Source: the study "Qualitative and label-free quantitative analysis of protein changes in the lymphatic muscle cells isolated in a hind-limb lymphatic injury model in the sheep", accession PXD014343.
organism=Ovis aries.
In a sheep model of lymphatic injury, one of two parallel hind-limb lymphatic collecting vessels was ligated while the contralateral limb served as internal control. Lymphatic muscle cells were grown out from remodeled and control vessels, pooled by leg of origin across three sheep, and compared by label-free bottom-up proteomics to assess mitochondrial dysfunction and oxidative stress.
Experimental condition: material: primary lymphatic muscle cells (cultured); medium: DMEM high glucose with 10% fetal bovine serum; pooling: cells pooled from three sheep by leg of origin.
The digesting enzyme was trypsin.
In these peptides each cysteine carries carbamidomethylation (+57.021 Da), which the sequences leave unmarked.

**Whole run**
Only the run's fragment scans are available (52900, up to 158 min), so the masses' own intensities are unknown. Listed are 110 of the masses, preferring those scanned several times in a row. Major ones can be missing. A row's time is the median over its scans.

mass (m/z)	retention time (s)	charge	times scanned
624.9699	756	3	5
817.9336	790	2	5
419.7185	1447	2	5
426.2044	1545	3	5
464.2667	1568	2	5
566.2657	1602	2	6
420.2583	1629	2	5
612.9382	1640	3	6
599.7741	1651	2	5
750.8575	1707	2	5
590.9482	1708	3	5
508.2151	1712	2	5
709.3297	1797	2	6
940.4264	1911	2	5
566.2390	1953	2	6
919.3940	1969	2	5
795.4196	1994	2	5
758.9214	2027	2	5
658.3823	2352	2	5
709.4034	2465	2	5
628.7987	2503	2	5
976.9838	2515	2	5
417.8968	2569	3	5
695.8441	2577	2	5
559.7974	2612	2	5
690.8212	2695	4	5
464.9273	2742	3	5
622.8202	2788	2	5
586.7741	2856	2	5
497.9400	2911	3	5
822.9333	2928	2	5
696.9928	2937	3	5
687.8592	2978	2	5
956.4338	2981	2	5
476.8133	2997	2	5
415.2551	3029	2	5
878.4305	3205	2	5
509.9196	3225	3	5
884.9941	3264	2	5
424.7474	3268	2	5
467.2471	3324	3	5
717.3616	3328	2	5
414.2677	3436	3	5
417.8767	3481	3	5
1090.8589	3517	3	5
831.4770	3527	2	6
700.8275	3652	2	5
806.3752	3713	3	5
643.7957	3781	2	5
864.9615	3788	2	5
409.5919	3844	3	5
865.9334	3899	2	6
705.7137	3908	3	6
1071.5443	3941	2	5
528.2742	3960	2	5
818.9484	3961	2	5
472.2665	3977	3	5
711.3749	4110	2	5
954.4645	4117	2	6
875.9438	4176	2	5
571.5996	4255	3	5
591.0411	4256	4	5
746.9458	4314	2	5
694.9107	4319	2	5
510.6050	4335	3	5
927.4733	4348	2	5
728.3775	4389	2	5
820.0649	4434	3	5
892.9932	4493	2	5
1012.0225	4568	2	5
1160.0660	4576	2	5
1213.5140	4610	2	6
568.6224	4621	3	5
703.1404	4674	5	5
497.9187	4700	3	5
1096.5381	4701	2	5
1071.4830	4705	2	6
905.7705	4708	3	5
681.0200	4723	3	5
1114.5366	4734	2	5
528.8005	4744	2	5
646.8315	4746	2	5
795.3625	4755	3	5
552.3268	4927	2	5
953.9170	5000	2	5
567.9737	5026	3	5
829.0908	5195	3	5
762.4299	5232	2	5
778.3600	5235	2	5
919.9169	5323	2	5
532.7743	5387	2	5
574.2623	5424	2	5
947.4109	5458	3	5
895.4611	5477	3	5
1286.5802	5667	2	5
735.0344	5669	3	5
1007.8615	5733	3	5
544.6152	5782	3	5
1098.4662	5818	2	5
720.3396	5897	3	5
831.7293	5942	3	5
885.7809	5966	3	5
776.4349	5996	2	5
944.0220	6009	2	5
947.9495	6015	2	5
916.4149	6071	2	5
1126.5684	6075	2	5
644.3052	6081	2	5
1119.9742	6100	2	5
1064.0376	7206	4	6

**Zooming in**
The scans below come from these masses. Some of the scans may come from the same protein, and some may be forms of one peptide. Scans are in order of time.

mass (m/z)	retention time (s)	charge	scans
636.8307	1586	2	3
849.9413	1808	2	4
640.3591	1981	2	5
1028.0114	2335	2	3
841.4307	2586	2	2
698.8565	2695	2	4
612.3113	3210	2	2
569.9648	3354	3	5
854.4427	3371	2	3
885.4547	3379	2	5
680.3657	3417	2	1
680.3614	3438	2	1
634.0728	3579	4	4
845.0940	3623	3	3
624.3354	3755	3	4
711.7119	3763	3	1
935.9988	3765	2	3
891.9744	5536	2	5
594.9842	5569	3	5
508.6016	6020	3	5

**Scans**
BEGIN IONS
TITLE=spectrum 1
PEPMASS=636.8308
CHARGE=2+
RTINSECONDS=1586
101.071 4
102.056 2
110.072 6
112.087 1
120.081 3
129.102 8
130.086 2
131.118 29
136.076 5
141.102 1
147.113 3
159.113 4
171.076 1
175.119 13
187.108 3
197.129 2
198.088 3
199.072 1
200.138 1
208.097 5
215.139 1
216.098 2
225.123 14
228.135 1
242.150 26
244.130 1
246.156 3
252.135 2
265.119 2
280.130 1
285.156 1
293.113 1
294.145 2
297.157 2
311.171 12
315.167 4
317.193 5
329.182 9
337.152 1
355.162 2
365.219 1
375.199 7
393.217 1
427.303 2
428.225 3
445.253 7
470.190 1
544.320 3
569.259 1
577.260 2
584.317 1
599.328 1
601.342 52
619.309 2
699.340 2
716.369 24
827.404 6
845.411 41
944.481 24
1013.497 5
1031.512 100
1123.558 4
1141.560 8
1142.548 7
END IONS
Candidate sequences:
  LQSVEDGVQAAR | confident
Peak labels:
101.071	Q immonium
102.056	E immonium
112.087	R-17 immonium
159.113	int. SV-28
175.119	y1
187.108	int. SV
198.088	int. QS-18
200.138	int. VQ-28
216.098	int. QS
225.123	b2-17
228.135	int. VQ
242.150	b2
246.156	y2
285.156	int. GVQ
297.157	int. QSV-18
311.171	b3-18
315.167	int. QSV
317.193	y3
329.182	b3
428.225	y4-17
445.253	y4
544.320	y5
584.317	y6-17
601.342	y6
699.340	y7-17
716.369	y7
827.404	y8-18
845.411	y8
944.481	y9
1013.497	y10-18
1031.512	y10
1141.560	y11-18
1142.548	y11-17

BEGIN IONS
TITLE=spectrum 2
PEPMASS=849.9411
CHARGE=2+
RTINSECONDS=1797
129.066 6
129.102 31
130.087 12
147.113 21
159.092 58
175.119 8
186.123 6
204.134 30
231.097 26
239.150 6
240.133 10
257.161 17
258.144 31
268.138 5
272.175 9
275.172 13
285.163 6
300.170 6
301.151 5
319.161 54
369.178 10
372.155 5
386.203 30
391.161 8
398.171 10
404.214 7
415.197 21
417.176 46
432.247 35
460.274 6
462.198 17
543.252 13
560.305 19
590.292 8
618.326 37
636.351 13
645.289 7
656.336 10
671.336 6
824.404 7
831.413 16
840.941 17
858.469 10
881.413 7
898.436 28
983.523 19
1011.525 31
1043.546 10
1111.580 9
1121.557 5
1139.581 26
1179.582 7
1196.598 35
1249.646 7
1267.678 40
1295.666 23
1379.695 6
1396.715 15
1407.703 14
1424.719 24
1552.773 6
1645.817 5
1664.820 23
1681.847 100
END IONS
Candidate sequences:
  QREELGQGLQGVEQK | confident
Peak labels:
129.102	y1-18
130.087	y1-17
147.113	y1
257.161	y2-18
258.144	y2-17
268.138	b2-17
275.172	y2
285.163	b2
386.203	y3-18
404.214	y3
415.197	int. REE
543.252	b4
560.305	y5
590.292	b11-17^2
656.336	b5
671.336	y6-17
840.941	precursor-18^2
858.469	y8
881.413	b8-17
898.436	b8
983.523	a9
1011.525	b9
1043.546	y10
1111.580	a10
1121.557	b10-18
1139.581	b10
1179.582	b11-17
1196.598	b11
1267.678	y12-18
1295.666	b12
1396.715	y13-18
1407.703	b13-17
1424.719	b13
1552.773	b14

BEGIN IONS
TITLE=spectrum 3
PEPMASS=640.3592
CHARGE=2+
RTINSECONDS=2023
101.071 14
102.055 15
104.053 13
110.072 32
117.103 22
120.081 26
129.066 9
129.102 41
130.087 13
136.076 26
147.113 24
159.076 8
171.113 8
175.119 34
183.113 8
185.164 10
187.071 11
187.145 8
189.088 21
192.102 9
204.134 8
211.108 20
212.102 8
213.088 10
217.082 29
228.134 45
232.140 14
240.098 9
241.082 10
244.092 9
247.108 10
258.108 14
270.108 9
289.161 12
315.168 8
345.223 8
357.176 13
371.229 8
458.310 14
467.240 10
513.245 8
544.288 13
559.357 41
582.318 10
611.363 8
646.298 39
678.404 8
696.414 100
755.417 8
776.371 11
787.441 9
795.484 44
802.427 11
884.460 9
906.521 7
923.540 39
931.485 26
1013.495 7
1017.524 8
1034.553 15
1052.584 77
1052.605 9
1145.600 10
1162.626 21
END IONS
Candidate sequences:
  VQEQVHTLLGR | confident
Peak labels:
101.071	Q immonium
102.055	E immonium
110.072	H immonium
171.113	int. LG
175.119	y1
211.108	b2-17
228.134	b2
232.140	y2
240.098	int. QE-18
258.108	int. QE
345.223	y3
357.176	b3
458.310	y4
559.357	y5
678.404	y6-18
696.414	y6
795.484	y7
906.521	y8-17
923.540	y8
1052.584	y9
1162.626	y10-18

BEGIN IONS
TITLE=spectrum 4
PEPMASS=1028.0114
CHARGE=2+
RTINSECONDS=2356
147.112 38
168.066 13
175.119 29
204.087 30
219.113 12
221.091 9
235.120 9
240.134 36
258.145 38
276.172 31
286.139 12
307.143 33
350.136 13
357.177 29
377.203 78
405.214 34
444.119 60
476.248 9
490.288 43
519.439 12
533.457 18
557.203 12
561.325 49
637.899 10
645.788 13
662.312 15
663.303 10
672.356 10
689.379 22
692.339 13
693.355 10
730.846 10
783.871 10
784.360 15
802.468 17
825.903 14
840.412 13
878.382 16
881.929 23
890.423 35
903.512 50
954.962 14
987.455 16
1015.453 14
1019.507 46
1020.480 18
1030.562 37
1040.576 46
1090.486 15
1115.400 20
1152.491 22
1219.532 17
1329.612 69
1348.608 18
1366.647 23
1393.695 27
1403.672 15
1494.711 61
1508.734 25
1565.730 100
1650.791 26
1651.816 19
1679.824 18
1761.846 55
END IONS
Candidate sequences:
  FKEAADSEHHTLQALTEK | confident
Peak labels:
147.112	y1
258.145	y2-18
276.172	b2
377.203	y3
405.214	b3
476.248	b4
490.288	y4
561.325	y5
662.312	b6
672.356	y6-17
689.379	y6
802.468	y7
825.903	y15^2
878.382	b8
881.929	b16-17^2
890.423	b16^2
903.512	y8
954.962	b17^2
987.455	a9
1015.453	b9
1019.507	precursor-17^2
1040.576	y9
1152.491	b10
1348.608	b12-18
1366.647	b12
1393.695	y12
1494.711	b13
1508.734	y13
1565.730	b14
1650.791	y15
1761.846	b16-18

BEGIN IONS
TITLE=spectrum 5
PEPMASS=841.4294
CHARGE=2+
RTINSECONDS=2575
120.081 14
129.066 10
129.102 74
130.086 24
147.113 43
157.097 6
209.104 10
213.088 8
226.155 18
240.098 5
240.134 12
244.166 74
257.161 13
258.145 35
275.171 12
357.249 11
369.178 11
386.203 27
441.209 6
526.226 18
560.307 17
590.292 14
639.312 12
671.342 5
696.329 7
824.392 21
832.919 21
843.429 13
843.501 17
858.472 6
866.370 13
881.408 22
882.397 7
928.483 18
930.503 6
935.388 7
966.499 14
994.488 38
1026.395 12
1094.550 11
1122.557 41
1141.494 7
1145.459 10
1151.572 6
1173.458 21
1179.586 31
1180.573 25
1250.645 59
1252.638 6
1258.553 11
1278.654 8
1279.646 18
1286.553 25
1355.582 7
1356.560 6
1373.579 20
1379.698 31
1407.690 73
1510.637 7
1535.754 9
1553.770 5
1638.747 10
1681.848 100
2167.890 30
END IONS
Against scan 2, the neutral mass is about 17.02 Da lighter. Shared peaks include that scan's y1, y2, y5 and y8. Shifted by that mass: scan 2's b4 to 526.226, b5 to 639.312, b8 to 881.408, b9 to 994.488, b10 to 1122.557.
Candidate sequences:
  [Gln->pyro-Glu]-QREELGQGLQGVEQK | confident
Peak labels:
129.102	y1-18
130.086	y1-17
147.113	y1
257.161	y2-18
258.145	y2-17
275.171	y2
386.203	y3-18
441.209	b8^2
526.226	b4
560.307	y5
590.292	b11^2
639.312	b5
671.342	y6-17
696.329	b6
824.392	b7
832.919	precursor-17^2
858.472	y8
881.408	b8
966.499	a9
994.488	b9
1122.557	b10
1179.586	b11
1250.645	a12
1278.654	b12
1379.698	a13
1407.690	b13
1535.754	b14
1681.848	precursor

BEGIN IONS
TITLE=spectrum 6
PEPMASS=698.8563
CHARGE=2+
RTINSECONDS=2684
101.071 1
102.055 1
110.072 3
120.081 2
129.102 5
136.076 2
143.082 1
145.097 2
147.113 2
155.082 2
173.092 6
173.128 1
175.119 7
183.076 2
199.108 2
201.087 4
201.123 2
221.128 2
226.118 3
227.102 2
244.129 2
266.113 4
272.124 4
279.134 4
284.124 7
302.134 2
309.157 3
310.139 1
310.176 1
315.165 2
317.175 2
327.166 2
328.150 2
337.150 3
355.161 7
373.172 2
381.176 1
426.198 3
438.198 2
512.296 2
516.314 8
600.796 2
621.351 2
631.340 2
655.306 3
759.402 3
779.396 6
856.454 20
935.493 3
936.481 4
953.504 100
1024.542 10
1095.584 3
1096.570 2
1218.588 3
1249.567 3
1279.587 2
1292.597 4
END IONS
Candidate sequences:
  EATAAPPQDLLDR | confident
Peak labels:
101.071	Q immonium
102.055	a1
143.082	int. AA
173.092	a2
175.119	y1
183.076	b2-18
201.087	b2
226.118	int. PQ
244.129	int. ATA
284.124	b3-18
302.134	b3
315.165	int. ATAA
355.161	b4-18
373.172	b4
426.198	b5-18
438.198	int. PPQD
516.314	y4
631.340	y5
759.402	y6
856.454	y7
935.493	y8-18
936.481	y8-17
953.504	y8
1024.542	y9
1095.584	y10

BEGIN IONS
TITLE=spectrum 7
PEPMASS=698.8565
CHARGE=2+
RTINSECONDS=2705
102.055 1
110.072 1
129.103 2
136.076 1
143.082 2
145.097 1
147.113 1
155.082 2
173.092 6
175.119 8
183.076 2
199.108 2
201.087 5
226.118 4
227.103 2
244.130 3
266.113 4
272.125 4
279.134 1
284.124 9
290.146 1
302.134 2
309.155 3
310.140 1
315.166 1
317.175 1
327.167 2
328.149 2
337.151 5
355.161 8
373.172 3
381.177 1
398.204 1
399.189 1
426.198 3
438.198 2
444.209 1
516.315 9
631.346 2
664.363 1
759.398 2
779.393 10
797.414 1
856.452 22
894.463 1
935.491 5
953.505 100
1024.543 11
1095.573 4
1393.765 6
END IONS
The same precursor as scan 6 and at about the same time. The peaks in common include scan 6's y1, y4, y5, y6, y7, y8, y9 and y10.
Candidate sequences:
  EATAAPPQDLLDR | confident
Peak labels:
102.055	a1
143.082	int. AA
173.092	a2
175.119	y1
183.076	b2-18
201.087	b2
226.118	int. PQ
244.130	int. ATA
284.124	b3-18
290.146	y2
302.134	b3
315.166	int. ATAA
355.161	b4-18
373.172	b4
426.198	b5-18
438.198	int. PPQD
444.209	b5
516.315	y4
631.346	y5
664.363	int. PPQDLL
759.398	y6
856.452	y7
935.491	y8-18
953.505	y8
1024.543	y9
1095.573	y10

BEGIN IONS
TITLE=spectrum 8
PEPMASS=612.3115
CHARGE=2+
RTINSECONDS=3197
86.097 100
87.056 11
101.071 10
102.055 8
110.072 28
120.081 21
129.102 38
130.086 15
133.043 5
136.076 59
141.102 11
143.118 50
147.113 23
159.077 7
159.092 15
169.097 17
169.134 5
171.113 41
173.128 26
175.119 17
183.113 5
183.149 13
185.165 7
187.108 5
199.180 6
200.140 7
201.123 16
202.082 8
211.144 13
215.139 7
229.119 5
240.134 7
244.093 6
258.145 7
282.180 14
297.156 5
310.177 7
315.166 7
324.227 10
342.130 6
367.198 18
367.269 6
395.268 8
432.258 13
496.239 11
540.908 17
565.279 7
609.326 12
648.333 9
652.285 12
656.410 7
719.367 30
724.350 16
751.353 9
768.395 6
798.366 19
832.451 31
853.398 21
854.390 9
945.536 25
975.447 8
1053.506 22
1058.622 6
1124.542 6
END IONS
Candidate sequences:
  VASLEDLEGYK | confident
Peak labels:
86.097	L/I immonium
102.055	E immonium
129.102	y1-18
130.086	y1-17
136.076	Y immonium
143.118	a2
147.113	y1
159.077	int. AS
171.113	b2
173.128	int. SL-28
183.113	int. SL-18
201.123	int. SL
229.119	int. DL
240.134	b3-18
258.145	b3
310.177	y2
367.198	y3
496.239	y4
609.326	y5
724.350	y6
853.398	y7
1053.506	y9
1124.542	y10

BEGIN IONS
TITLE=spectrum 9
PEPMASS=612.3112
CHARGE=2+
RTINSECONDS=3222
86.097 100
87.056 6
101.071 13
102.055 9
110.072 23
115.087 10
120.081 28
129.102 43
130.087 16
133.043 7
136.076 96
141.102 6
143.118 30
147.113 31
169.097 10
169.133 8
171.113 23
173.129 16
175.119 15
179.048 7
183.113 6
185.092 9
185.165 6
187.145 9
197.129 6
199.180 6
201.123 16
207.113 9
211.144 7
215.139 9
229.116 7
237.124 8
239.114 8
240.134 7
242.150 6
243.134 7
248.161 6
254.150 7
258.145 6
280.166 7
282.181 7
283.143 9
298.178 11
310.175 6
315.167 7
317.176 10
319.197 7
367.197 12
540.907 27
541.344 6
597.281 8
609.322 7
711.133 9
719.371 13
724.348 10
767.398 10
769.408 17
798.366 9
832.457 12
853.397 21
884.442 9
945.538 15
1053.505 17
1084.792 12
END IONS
The same precursor as scan 8 and at about the same time. The peaks in common include scan 8's b3, y1, y2, y3, y5, y6, y7 and y9.
Candidate sequences:
  VASLEDLEGYK | confident
Peak labels:
86.097	L/I immonium
102.055	E immonium
129.102	y1-18
130.087	y1-17
136.076	Y immonium
143.118	a2
147.113	y1
171.113	b2
173.129	int. SL-28
183.113	int. SL-18
201.123	int. SL
215.139	int. LE-28
229.116	int. DL
240.134	b3-18
243.134	int. LE
258.145	b3
310.175	y2
367.197	y3
597.281	b6-18
609.322	y5
724.348	y6
853.397	y7
1053.505	y9

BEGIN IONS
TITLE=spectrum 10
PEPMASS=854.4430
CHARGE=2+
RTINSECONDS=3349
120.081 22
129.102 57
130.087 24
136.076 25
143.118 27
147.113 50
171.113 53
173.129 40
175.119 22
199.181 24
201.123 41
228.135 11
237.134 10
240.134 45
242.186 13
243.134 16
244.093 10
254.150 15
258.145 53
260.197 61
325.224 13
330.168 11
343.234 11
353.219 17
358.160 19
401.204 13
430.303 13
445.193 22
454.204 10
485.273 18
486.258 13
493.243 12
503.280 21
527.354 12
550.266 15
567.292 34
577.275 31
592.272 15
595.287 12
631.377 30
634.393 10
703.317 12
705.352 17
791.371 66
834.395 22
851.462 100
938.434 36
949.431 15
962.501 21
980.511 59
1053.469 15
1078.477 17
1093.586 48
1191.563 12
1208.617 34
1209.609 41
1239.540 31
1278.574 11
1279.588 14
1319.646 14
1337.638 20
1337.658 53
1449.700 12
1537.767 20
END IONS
Compared with scan 8, this peptide measures about 484.26 Da heavier. Recurring here: that scan's b2, b3 and y1. Shifted by that mass: that scan's y3 to 851.462 (y7 here), y4 to 980.511 (y8 here), y5 to 1093.586 (y9 here), y6 to 1208.617 (y10 here), y7 to 1337.658 (y11 here).
Candidate sequences:
  VASLEDLEGYKQDLK | confident
Peak labels:
129.102	y1-18
130.087	y1-17
136.076	Y immonium
143.118	a2
147.113	y1
171.113	b2
173.129	int. SL-28
201.123	int. SL
240.134	b3-18
242.186	y2-18
243.134	int. LE
244.093	int. QD
258.145	b3
260.197	y2
330.168	int. SLE
353.219	b4-18
358.160	int. LED
401.204	int. ASLE
445.193	int. SLED
485.273	y4-18
486.258	y4-17
503.280	y4
631.377	y5
851.462	y7
962.501	y8-18
980.511	y8
1093.586	y9
1208.617	y10
1319.646	y11-18
1337.658	y11
1537.767	y13

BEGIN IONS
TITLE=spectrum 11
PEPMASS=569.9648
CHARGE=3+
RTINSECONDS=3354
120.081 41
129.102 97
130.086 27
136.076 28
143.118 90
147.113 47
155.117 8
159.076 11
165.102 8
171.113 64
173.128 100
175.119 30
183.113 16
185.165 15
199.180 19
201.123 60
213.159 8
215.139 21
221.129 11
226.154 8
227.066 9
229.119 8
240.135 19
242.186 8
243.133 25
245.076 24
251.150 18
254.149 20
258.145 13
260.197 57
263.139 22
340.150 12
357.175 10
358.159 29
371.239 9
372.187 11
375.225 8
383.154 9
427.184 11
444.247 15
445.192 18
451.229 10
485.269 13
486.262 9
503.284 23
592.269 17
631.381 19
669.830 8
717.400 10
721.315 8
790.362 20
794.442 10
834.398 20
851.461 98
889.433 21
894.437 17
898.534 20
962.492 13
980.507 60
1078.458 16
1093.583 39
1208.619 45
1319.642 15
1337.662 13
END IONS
Same neutral mass as scan 10, at another charge and at about the same time. Shared peaks include scan 10's y2, y4, y5, y7, y8, y9, y10 and y11.
Candidate sequences:
  VASLEDLEGYKQDLK | confident
Peak labels:
129.102	y1-18
130.086	y1-17
136.076	Y immonium
143.118	a2
147.113	y1
159.076	int. AS
171.113	b2
173.128	int. SL-28
183.113	int. SL-18
201.123	int. SL
215.139	int. LE-28
227.066	int. ED-18
229.119	int. DL
240.135	b3-18
242.186	y2-18
243.133	int. LE
245.076	int. ED
258.145	b3
260.197	y2
340.150	int. LED-18
357.175	int. QDL
358.159	int. LED
372.187	int. KQD
375.225	y3
445.192	int. SLED
485.269	y4-18
486.262	y4-17
503.284	y4
631.381	y5
794.442	y6
851.461	y7
962.492	y8-18
980.507	y8
1093.583	y9
1208.619	y10
1319.642	y11-18
1337.662	y11

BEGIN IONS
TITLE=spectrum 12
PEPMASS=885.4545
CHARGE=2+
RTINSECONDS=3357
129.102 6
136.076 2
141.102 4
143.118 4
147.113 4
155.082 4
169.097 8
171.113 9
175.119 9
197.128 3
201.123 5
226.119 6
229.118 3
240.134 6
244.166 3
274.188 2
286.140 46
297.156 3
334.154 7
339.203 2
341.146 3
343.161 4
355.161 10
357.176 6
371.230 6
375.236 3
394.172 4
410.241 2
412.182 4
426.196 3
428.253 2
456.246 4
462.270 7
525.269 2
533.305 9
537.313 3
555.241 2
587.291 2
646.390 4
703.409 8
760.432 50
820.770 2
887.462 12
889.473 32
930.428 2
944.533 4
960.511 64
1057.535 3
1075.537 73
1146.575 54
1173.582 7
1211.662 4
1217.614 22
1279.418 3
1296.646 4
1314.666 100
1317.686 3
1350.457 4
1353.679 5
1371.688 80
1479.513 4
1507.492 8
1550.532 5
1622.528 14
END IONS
Candidate sequences:
  VADLGPAADAEGGLASTVR | confident
Peak labels:
141.102	int. PA-28
143.118	a2
155.082	int. GP
169.097	int. PA
171.113	b2
175.119	y1
201.123	int. TV
226.119	int. GPA
229.118	int. DL
240.134	int. PAA
274.188	y2
286.140	b3
297.156	int. GPAA
339.203	int. LGPA
355.161	int. PAAD
357.176	int. ADLG
375.236	y3
426.196	int. PAADA
428.253	a5
456.246	b5
462.270	y4
533.305	y5
555.241	int. PAADAE
646.390	y6
703.409	y7
760.432	y8
889.473	y9
960.511	y10
1057.535	y11-18
1075.537	y11
1146.575	y12
1217.614	y13
1296.646	y14-18
1314.666	y14
1353.679	y15-18
1371.688	y15

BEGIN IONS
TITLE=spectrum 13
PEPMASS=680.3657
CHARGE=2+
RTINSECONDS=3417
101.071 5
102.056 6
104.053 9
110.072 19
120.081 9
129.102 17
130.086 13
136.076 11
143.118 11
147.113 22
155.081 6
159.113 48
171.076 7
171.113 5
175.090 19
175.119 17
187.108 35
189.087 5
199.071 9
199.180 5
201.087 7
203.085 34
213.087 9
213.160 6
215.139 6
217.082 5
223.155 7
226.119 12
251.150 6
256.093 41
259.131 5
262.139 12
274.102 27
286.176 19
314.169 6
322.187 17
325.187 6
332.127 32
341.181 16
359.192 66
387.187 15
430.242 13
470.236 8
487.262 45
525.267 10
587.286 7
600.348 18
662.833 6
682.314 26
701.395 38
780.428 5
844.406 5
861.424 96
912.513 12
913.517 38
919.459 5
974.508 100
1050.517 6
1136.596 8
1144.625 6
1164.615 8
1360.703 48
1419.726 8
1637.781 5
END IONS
Candidate sequences:
  MAELPGAVEALQK with an M+3 precursor | possible
Peak labels:
101.071	Q immonium
102.056	E immonium
104.053	M immonium
129.102	y1-18
130.086	y1-17
147.113	y1
175.090	a2
203.085	b2
332.127	b3
912.513	y9
913.517	y9 M+1

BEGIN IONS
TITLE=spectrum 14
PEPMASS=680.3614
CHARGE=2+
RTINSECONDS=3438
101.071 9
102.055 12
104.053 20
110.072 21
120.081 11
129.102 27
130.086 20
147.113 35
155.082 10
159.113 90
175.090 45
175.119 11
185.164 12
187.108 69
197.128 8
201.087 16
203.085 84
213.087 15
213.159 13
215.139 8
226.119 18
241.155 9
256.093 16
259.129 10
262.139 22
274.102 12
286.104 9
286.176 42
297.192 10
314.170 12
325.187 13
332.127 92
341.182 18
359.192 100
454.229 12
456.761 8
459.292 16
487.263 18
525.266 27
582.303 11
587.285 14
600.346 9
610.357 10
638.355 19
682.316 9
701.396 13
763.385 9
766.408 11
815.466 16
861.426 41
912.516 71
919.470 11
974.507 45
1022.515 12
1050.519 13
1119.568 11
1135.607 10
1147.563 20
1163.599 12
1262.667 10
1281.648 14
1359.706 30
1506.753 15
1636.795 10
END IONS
Candidate sequences:
  MAELPGAVEALQK with an M+3 precursor | probable
Peak labels:
101.071	Q immonium
102.055	E immonium
104.053	M immonium
129.102	y1-18
130.086	y1-17
147.113	y1
175.090	a2
203.085	b2
226.119	int. PGA
314.170	int. AEL
325.187	int. PGAV
332.127	b3
454.229	int. PGAVE
456.761	y9^2
459.292	y4
525.266	int. PGAVEA
815.466	y8
912.516	y9

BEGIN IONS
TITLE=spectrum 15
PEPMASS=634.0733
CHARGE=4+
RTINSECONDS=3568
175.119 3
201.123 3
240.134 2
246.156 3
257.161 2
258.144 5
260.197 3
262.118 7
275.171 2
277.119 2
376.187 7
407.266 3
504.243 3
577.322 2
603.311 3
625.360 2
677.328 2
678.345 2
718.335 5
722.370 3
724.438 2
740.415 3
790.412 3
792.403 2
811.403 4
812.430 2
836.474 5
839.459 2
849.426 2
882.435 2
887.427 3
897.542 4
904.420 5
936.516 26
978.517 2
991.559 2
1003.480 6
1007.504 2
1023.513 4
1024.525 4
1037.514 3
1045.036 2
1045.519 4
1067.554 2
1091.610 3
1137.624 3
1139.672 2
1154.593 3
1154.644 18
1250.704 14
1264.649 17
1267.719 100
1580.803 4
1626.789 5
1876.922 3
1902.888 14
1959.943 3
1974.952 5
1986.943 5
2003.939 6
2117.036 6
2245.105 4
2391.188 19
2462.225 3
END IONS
Candidate sequences:
  AAALRPEEDGAFRPSEAFETLQK | possible
Peak labels:
257.161	y2-18
258.144	y2-17
275.171	y2
904.420	y16-17^2
1580.803	y14
2391.188	y21
2462.225	y22

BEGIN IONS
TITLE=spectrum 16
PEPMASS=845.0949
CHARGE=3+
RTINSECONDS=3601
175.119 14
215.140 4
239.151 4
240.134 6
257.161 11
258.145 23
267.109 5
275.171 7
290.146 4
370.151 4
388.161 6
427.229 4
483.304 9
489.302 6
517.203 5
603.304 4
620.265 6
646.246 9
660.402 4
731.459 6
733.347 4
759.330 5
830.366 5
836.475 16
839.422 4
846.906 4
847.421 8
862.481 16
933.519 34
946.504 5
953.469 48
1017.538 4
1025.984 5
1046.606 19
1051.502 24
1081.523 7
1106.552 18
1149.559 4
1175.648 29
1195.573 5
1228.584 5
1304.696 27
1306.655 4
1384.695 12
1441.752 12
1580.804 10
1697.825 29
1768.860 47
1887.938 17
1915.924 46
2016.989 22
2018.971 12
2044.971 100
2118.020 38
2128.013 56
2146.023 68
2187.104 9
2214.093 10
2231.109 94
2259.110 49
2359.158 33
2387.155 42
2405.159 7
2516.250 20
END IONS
Candidate sequences:
  AAALRPEEDGAFRPSEAFETLQK | confident
Peak labels:
215.140	int. TL
257.161	y2-18
258.145	y2-17
275.171	y2
483.304	b5
489.302	y4
839.422	precursor-17^3
953.469	b9
1025.984	y18^2
1081.523	b11
1228.584	b12
1384.695	b13
1580.804	y14
1697.825	b16
1768.860	b17
1887.938	a18
1915.924	b18
2044.971	b19
2118.020	a20
2128.013	b20-18
2146.023	b20
2231.109	a21
2259.110	b21
2359.158	a22
2387.155	b22

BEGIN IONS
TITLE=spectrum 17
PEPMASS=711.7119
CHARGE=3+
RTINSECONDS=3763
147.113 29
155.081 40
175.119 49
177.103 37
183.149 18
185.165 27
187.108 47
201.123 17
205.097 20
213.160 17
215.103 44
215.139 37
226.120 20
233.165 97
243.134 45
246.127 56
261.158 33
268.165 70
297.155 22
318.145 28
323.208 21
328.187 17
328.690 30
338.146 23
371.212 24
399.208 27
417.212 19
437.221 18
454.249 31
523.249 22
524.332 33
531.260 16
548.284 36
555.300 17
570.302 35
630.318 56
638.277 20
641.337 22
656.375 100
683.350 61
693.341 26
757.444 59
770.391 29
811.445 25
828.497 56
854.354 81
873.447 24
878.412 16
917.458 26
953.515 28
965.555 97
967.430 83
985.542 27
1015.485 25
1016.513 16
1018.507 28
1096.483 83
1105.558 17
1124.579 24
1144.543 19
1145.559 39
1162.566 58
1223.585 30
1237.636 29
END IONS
Candidate sequences:
  TLAMNATTLDINLSQTLANK | probable
Peak labels:
147.113	y1
215.139	b2
261.158	y2
268.165	b3-18
328.690	y6-18^2
399.208	b4-18
417.212	b4
531.260	b5
656.375	y6-18
917.458	b9
1015.485	b10-17

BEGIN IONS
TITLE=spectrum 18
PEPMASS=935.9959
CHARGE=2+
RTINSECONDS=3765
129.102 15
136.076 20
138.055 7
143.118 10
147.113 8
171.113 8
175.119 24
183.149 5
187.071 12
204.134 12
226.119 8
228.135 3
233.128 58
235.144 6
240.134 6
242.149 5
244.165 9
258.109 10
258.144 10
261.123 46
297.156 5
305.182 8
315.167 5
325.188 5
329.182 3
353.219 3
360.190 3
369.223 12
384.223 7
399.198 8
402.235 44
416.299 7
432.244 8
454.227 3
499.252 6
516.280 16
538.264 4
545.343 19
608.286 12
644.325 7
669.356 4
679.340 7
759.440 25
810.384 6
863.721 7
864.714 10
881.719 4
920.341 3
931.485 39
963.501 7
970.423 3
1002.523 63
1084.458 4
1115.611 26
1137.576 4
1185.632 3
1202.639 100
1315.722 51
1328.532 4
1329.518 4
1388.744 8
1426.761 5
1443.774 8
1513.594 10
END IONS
Candidate sequences:
  GLGEAQLSLAGDVDELKR | confident
Peak labels:
143.118	a2
171.113	b2
175.119	y1
187.071	int. GE
228.135	b3
242.149	int. QL
258.109	int. GEA
329.182	int. QLS
416.299	y3
538.264	b6-18
545.343	y4
669.356	b7
759.440	y6
931.485	y8
1002.523	y9
1115.611	y10
1202.639	y11
1315.722	y12
1426.761	y13-17
1443.774	y13

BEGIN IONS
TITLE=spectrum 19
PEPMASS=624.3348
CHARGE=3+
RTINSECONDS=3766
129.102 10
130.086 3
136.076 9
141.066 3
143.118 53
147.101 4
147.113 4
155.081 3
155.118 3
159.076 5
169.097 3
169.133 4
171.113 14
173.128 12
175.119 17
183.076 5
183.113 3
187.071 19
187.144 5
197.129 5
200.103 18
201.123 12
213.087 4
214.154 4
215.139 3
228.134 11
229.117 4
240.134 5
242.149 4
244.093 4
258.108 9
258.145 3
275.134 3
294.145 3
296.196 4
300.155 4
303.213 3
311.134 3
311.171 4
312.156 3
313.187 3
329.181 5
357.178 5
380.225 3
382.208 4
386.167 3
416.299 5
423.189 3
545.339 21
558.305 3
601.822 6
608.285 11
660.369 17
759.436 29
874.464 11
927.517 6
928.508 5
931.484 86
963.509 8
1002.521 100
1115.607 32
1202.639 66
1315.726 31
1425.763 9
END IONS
The same neutral mass as scan 18, in a different charge state and at about the same time. The peaks in common include scan 18's y3, y4, y6, y8, y9, y10, y11 and y12.
Candidate sequences:
  GLGEAQLSLAGDVDELKR | confident
Peak labels:
143.118	a2
159.076	int. GE-28
171.113	b2
173.128	int. LS-28
175.119	y1
183.113	int. LS-18
187.071	int. GE
200.103	int. AQ
201.123	int. LS
214.154	int. QL-28
228.134	b3
242.149	int. QL
244.093	int. AGD
258.108	int. GEA
300.155	int. LGE
303.213	y2
313.187	int. AQL
329.181	a4
357.178	b4
380.225	y6^2
386.167	int. GEAQ
416.299	y3
545.339	y4
558.305	y10^2
601.822	y11^2
660.369	y5
759.436	y6
874.464	y7
931.484	y8
1002.521	y9
1115.607	y10
1202.639	y11
1315.726	y12
1425.763	y13-18

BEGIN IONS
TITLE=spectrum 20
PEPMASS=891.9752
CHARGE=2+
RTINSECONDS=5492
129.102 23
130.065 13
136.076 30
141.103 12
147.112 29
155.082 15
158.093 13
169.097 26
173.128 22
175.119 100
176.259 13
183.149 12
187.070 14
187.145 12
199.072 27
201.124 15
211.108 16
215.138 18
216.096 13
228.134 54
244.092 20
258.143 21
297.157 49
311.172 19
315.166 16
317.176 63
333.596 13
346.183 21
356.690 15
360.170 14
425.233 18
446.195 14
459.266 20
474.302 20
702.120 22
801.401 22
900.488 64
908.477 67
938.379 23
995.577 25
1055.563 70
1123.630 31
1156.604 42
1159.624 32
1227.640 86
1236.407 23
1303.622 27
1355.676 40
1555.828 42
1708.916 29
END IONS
Candidate sequences:
  VQSLQATFGTFESLVR | confident
Peak labels:
158.093	y1-17
173.128	int. SL-28
175.119	y1
201.124	int. SL
211.108	b2-17
216.096	int. QS
228.134	b2
297.157	b3-18
315.166	b3
474.302	y4
908.477	y8
1055.563	y9
1156.604	y10
1227.640	y11
1355.676	y12
1555.828	y14

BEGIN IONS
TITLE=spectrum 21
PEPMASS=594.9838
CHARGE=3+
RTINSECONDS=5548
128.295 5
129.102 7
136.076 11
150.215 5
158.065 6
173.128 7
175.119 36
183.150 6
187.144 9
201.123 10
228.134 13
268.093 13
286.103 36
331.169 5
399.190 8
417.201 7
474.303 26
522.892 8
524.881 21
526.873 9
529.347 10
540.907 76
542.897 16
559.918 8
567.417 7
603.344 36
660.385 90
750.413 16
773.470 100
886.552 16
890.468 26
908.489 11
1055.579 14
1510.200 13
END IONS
Same neutral mass as scan 20, at another charge. Shared peaks include scan 20's b2, y1, y4 and y8.
Candidate sequences:
  VQSLQATFGTFESLVR | probable
Peak labels:
175.119	y1
228.134	b2
474.303	y4
603.344	y5
750.413	y6
890.468	y8-18
908.489	y8

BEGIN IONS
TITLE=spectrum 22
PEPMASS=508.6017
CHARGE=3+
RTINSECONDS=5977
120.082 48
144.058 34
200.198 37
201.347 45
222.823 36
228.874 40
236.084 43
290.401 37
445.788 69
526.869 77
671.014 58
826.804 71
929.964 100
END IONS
Candidate sequences: no reliable match

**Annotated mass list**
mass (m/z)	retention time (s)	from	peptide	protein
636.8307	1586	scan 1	LQSVEDGVQAAR	Cytoskeleton-associated protein 4 (A0A836AKH0)
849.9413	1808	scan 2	QREELGQGLQGVEQK	Cytoskeleton-associated protein 4 (A0A836AKH0)
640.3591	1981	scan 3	VQEQVHTLLGR	Cytoskeleton-associated protein 4 (A0A836AKH0)
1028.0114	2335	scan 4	FKEAADSEHHTLQALTEK	Cytoskeleton-associated protein 4 (A0A836AKH0)
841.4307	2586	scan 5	[Gln->pyro-Glu]-QREELGQGLQGVEQK	Cytoskeleton-associated protein 4 (A0A836AKH0)
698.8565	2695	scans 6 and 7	EATAAPPQDLLDR	Cytoskeleton-associated protein 4 (A0A836AKH0)
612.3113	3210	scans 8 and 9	VASLEDLEGYK	Cytoskeleton-associated protein 4 (A0A836AKH0)
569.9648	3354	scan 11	VASLEDLEGYKQDLK	Cytoskeleton-associated protein 4 (A0A836AKH0)
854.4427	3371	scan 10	VASLEDLEGYKQDLK	Cytoskeleton-associated protein 4 (A0A836AKH0)
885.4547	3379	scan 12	VADLGPAADAEGGLASTVR	Cytoskeleton-associated protein 4 (A0A836AKH0)
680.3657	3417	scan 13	MAELPGAVEALQK with an M+3 precursor (only a guess)	Cytoskeleton-associated protein 4 (A0A836AKH0), if the peptide is right
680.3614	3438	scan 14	MAELPGAVEALQK with an M+3 precursor	Cytoskeleton-associated protein 4 (A0A836AKH0)
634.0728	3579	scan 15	AAALRPEEDGAFRPSEAFETLQK (uncertain)	Cytoskeleton-associated protein 4 (A0A836AKH0), if the peptide is right
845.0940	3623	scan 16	AAALRPEEDGAFRPSEAFETLQK	Cytoskeleton-associated protein 4 (A0A836AKH0)
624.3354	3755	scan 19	GLGEAQLSLAGDVDELKR	Cytoskeleton-associated protein 4 (A0A836AKH0)
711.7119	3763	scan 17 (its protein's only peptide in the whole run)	TLAMNATTLDINLSQTLANK	Na(+)/K(+)-exchanging ATPase (A0A835ZTP6) (rests on one peptide)
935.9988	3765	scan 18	GLGEAQLSLAGDVDELKR	Cytoskeleton-associated protein 4 (A0A836AKH0)
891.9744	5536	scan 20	VQSLQATFGTFESLVR	Cytoskeleton-associated protein 4 (A0A836AKH0)
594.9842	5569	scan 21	VQSLQATFGTFESLVR	Cytoskeleton-associated protein 4 (A0A836AKH0)
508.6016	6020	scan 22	no label	-

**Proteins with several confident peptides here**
- Scans 1, 2, 3, 4, 5, 6, 7, 8, 9, 10, 11, 12, 14, 16, 18, 19, 20 and 21: 12 peptides of Cytoskeleton-associated protein 4 (JEQ12_014754, A0A836AKH0). These scans cover residues 141-171, 267-281, 332-349, 376-398, 407-418, 449-485 and 487-523 of its 593 residues. Scans 13 and 15 may belong here too.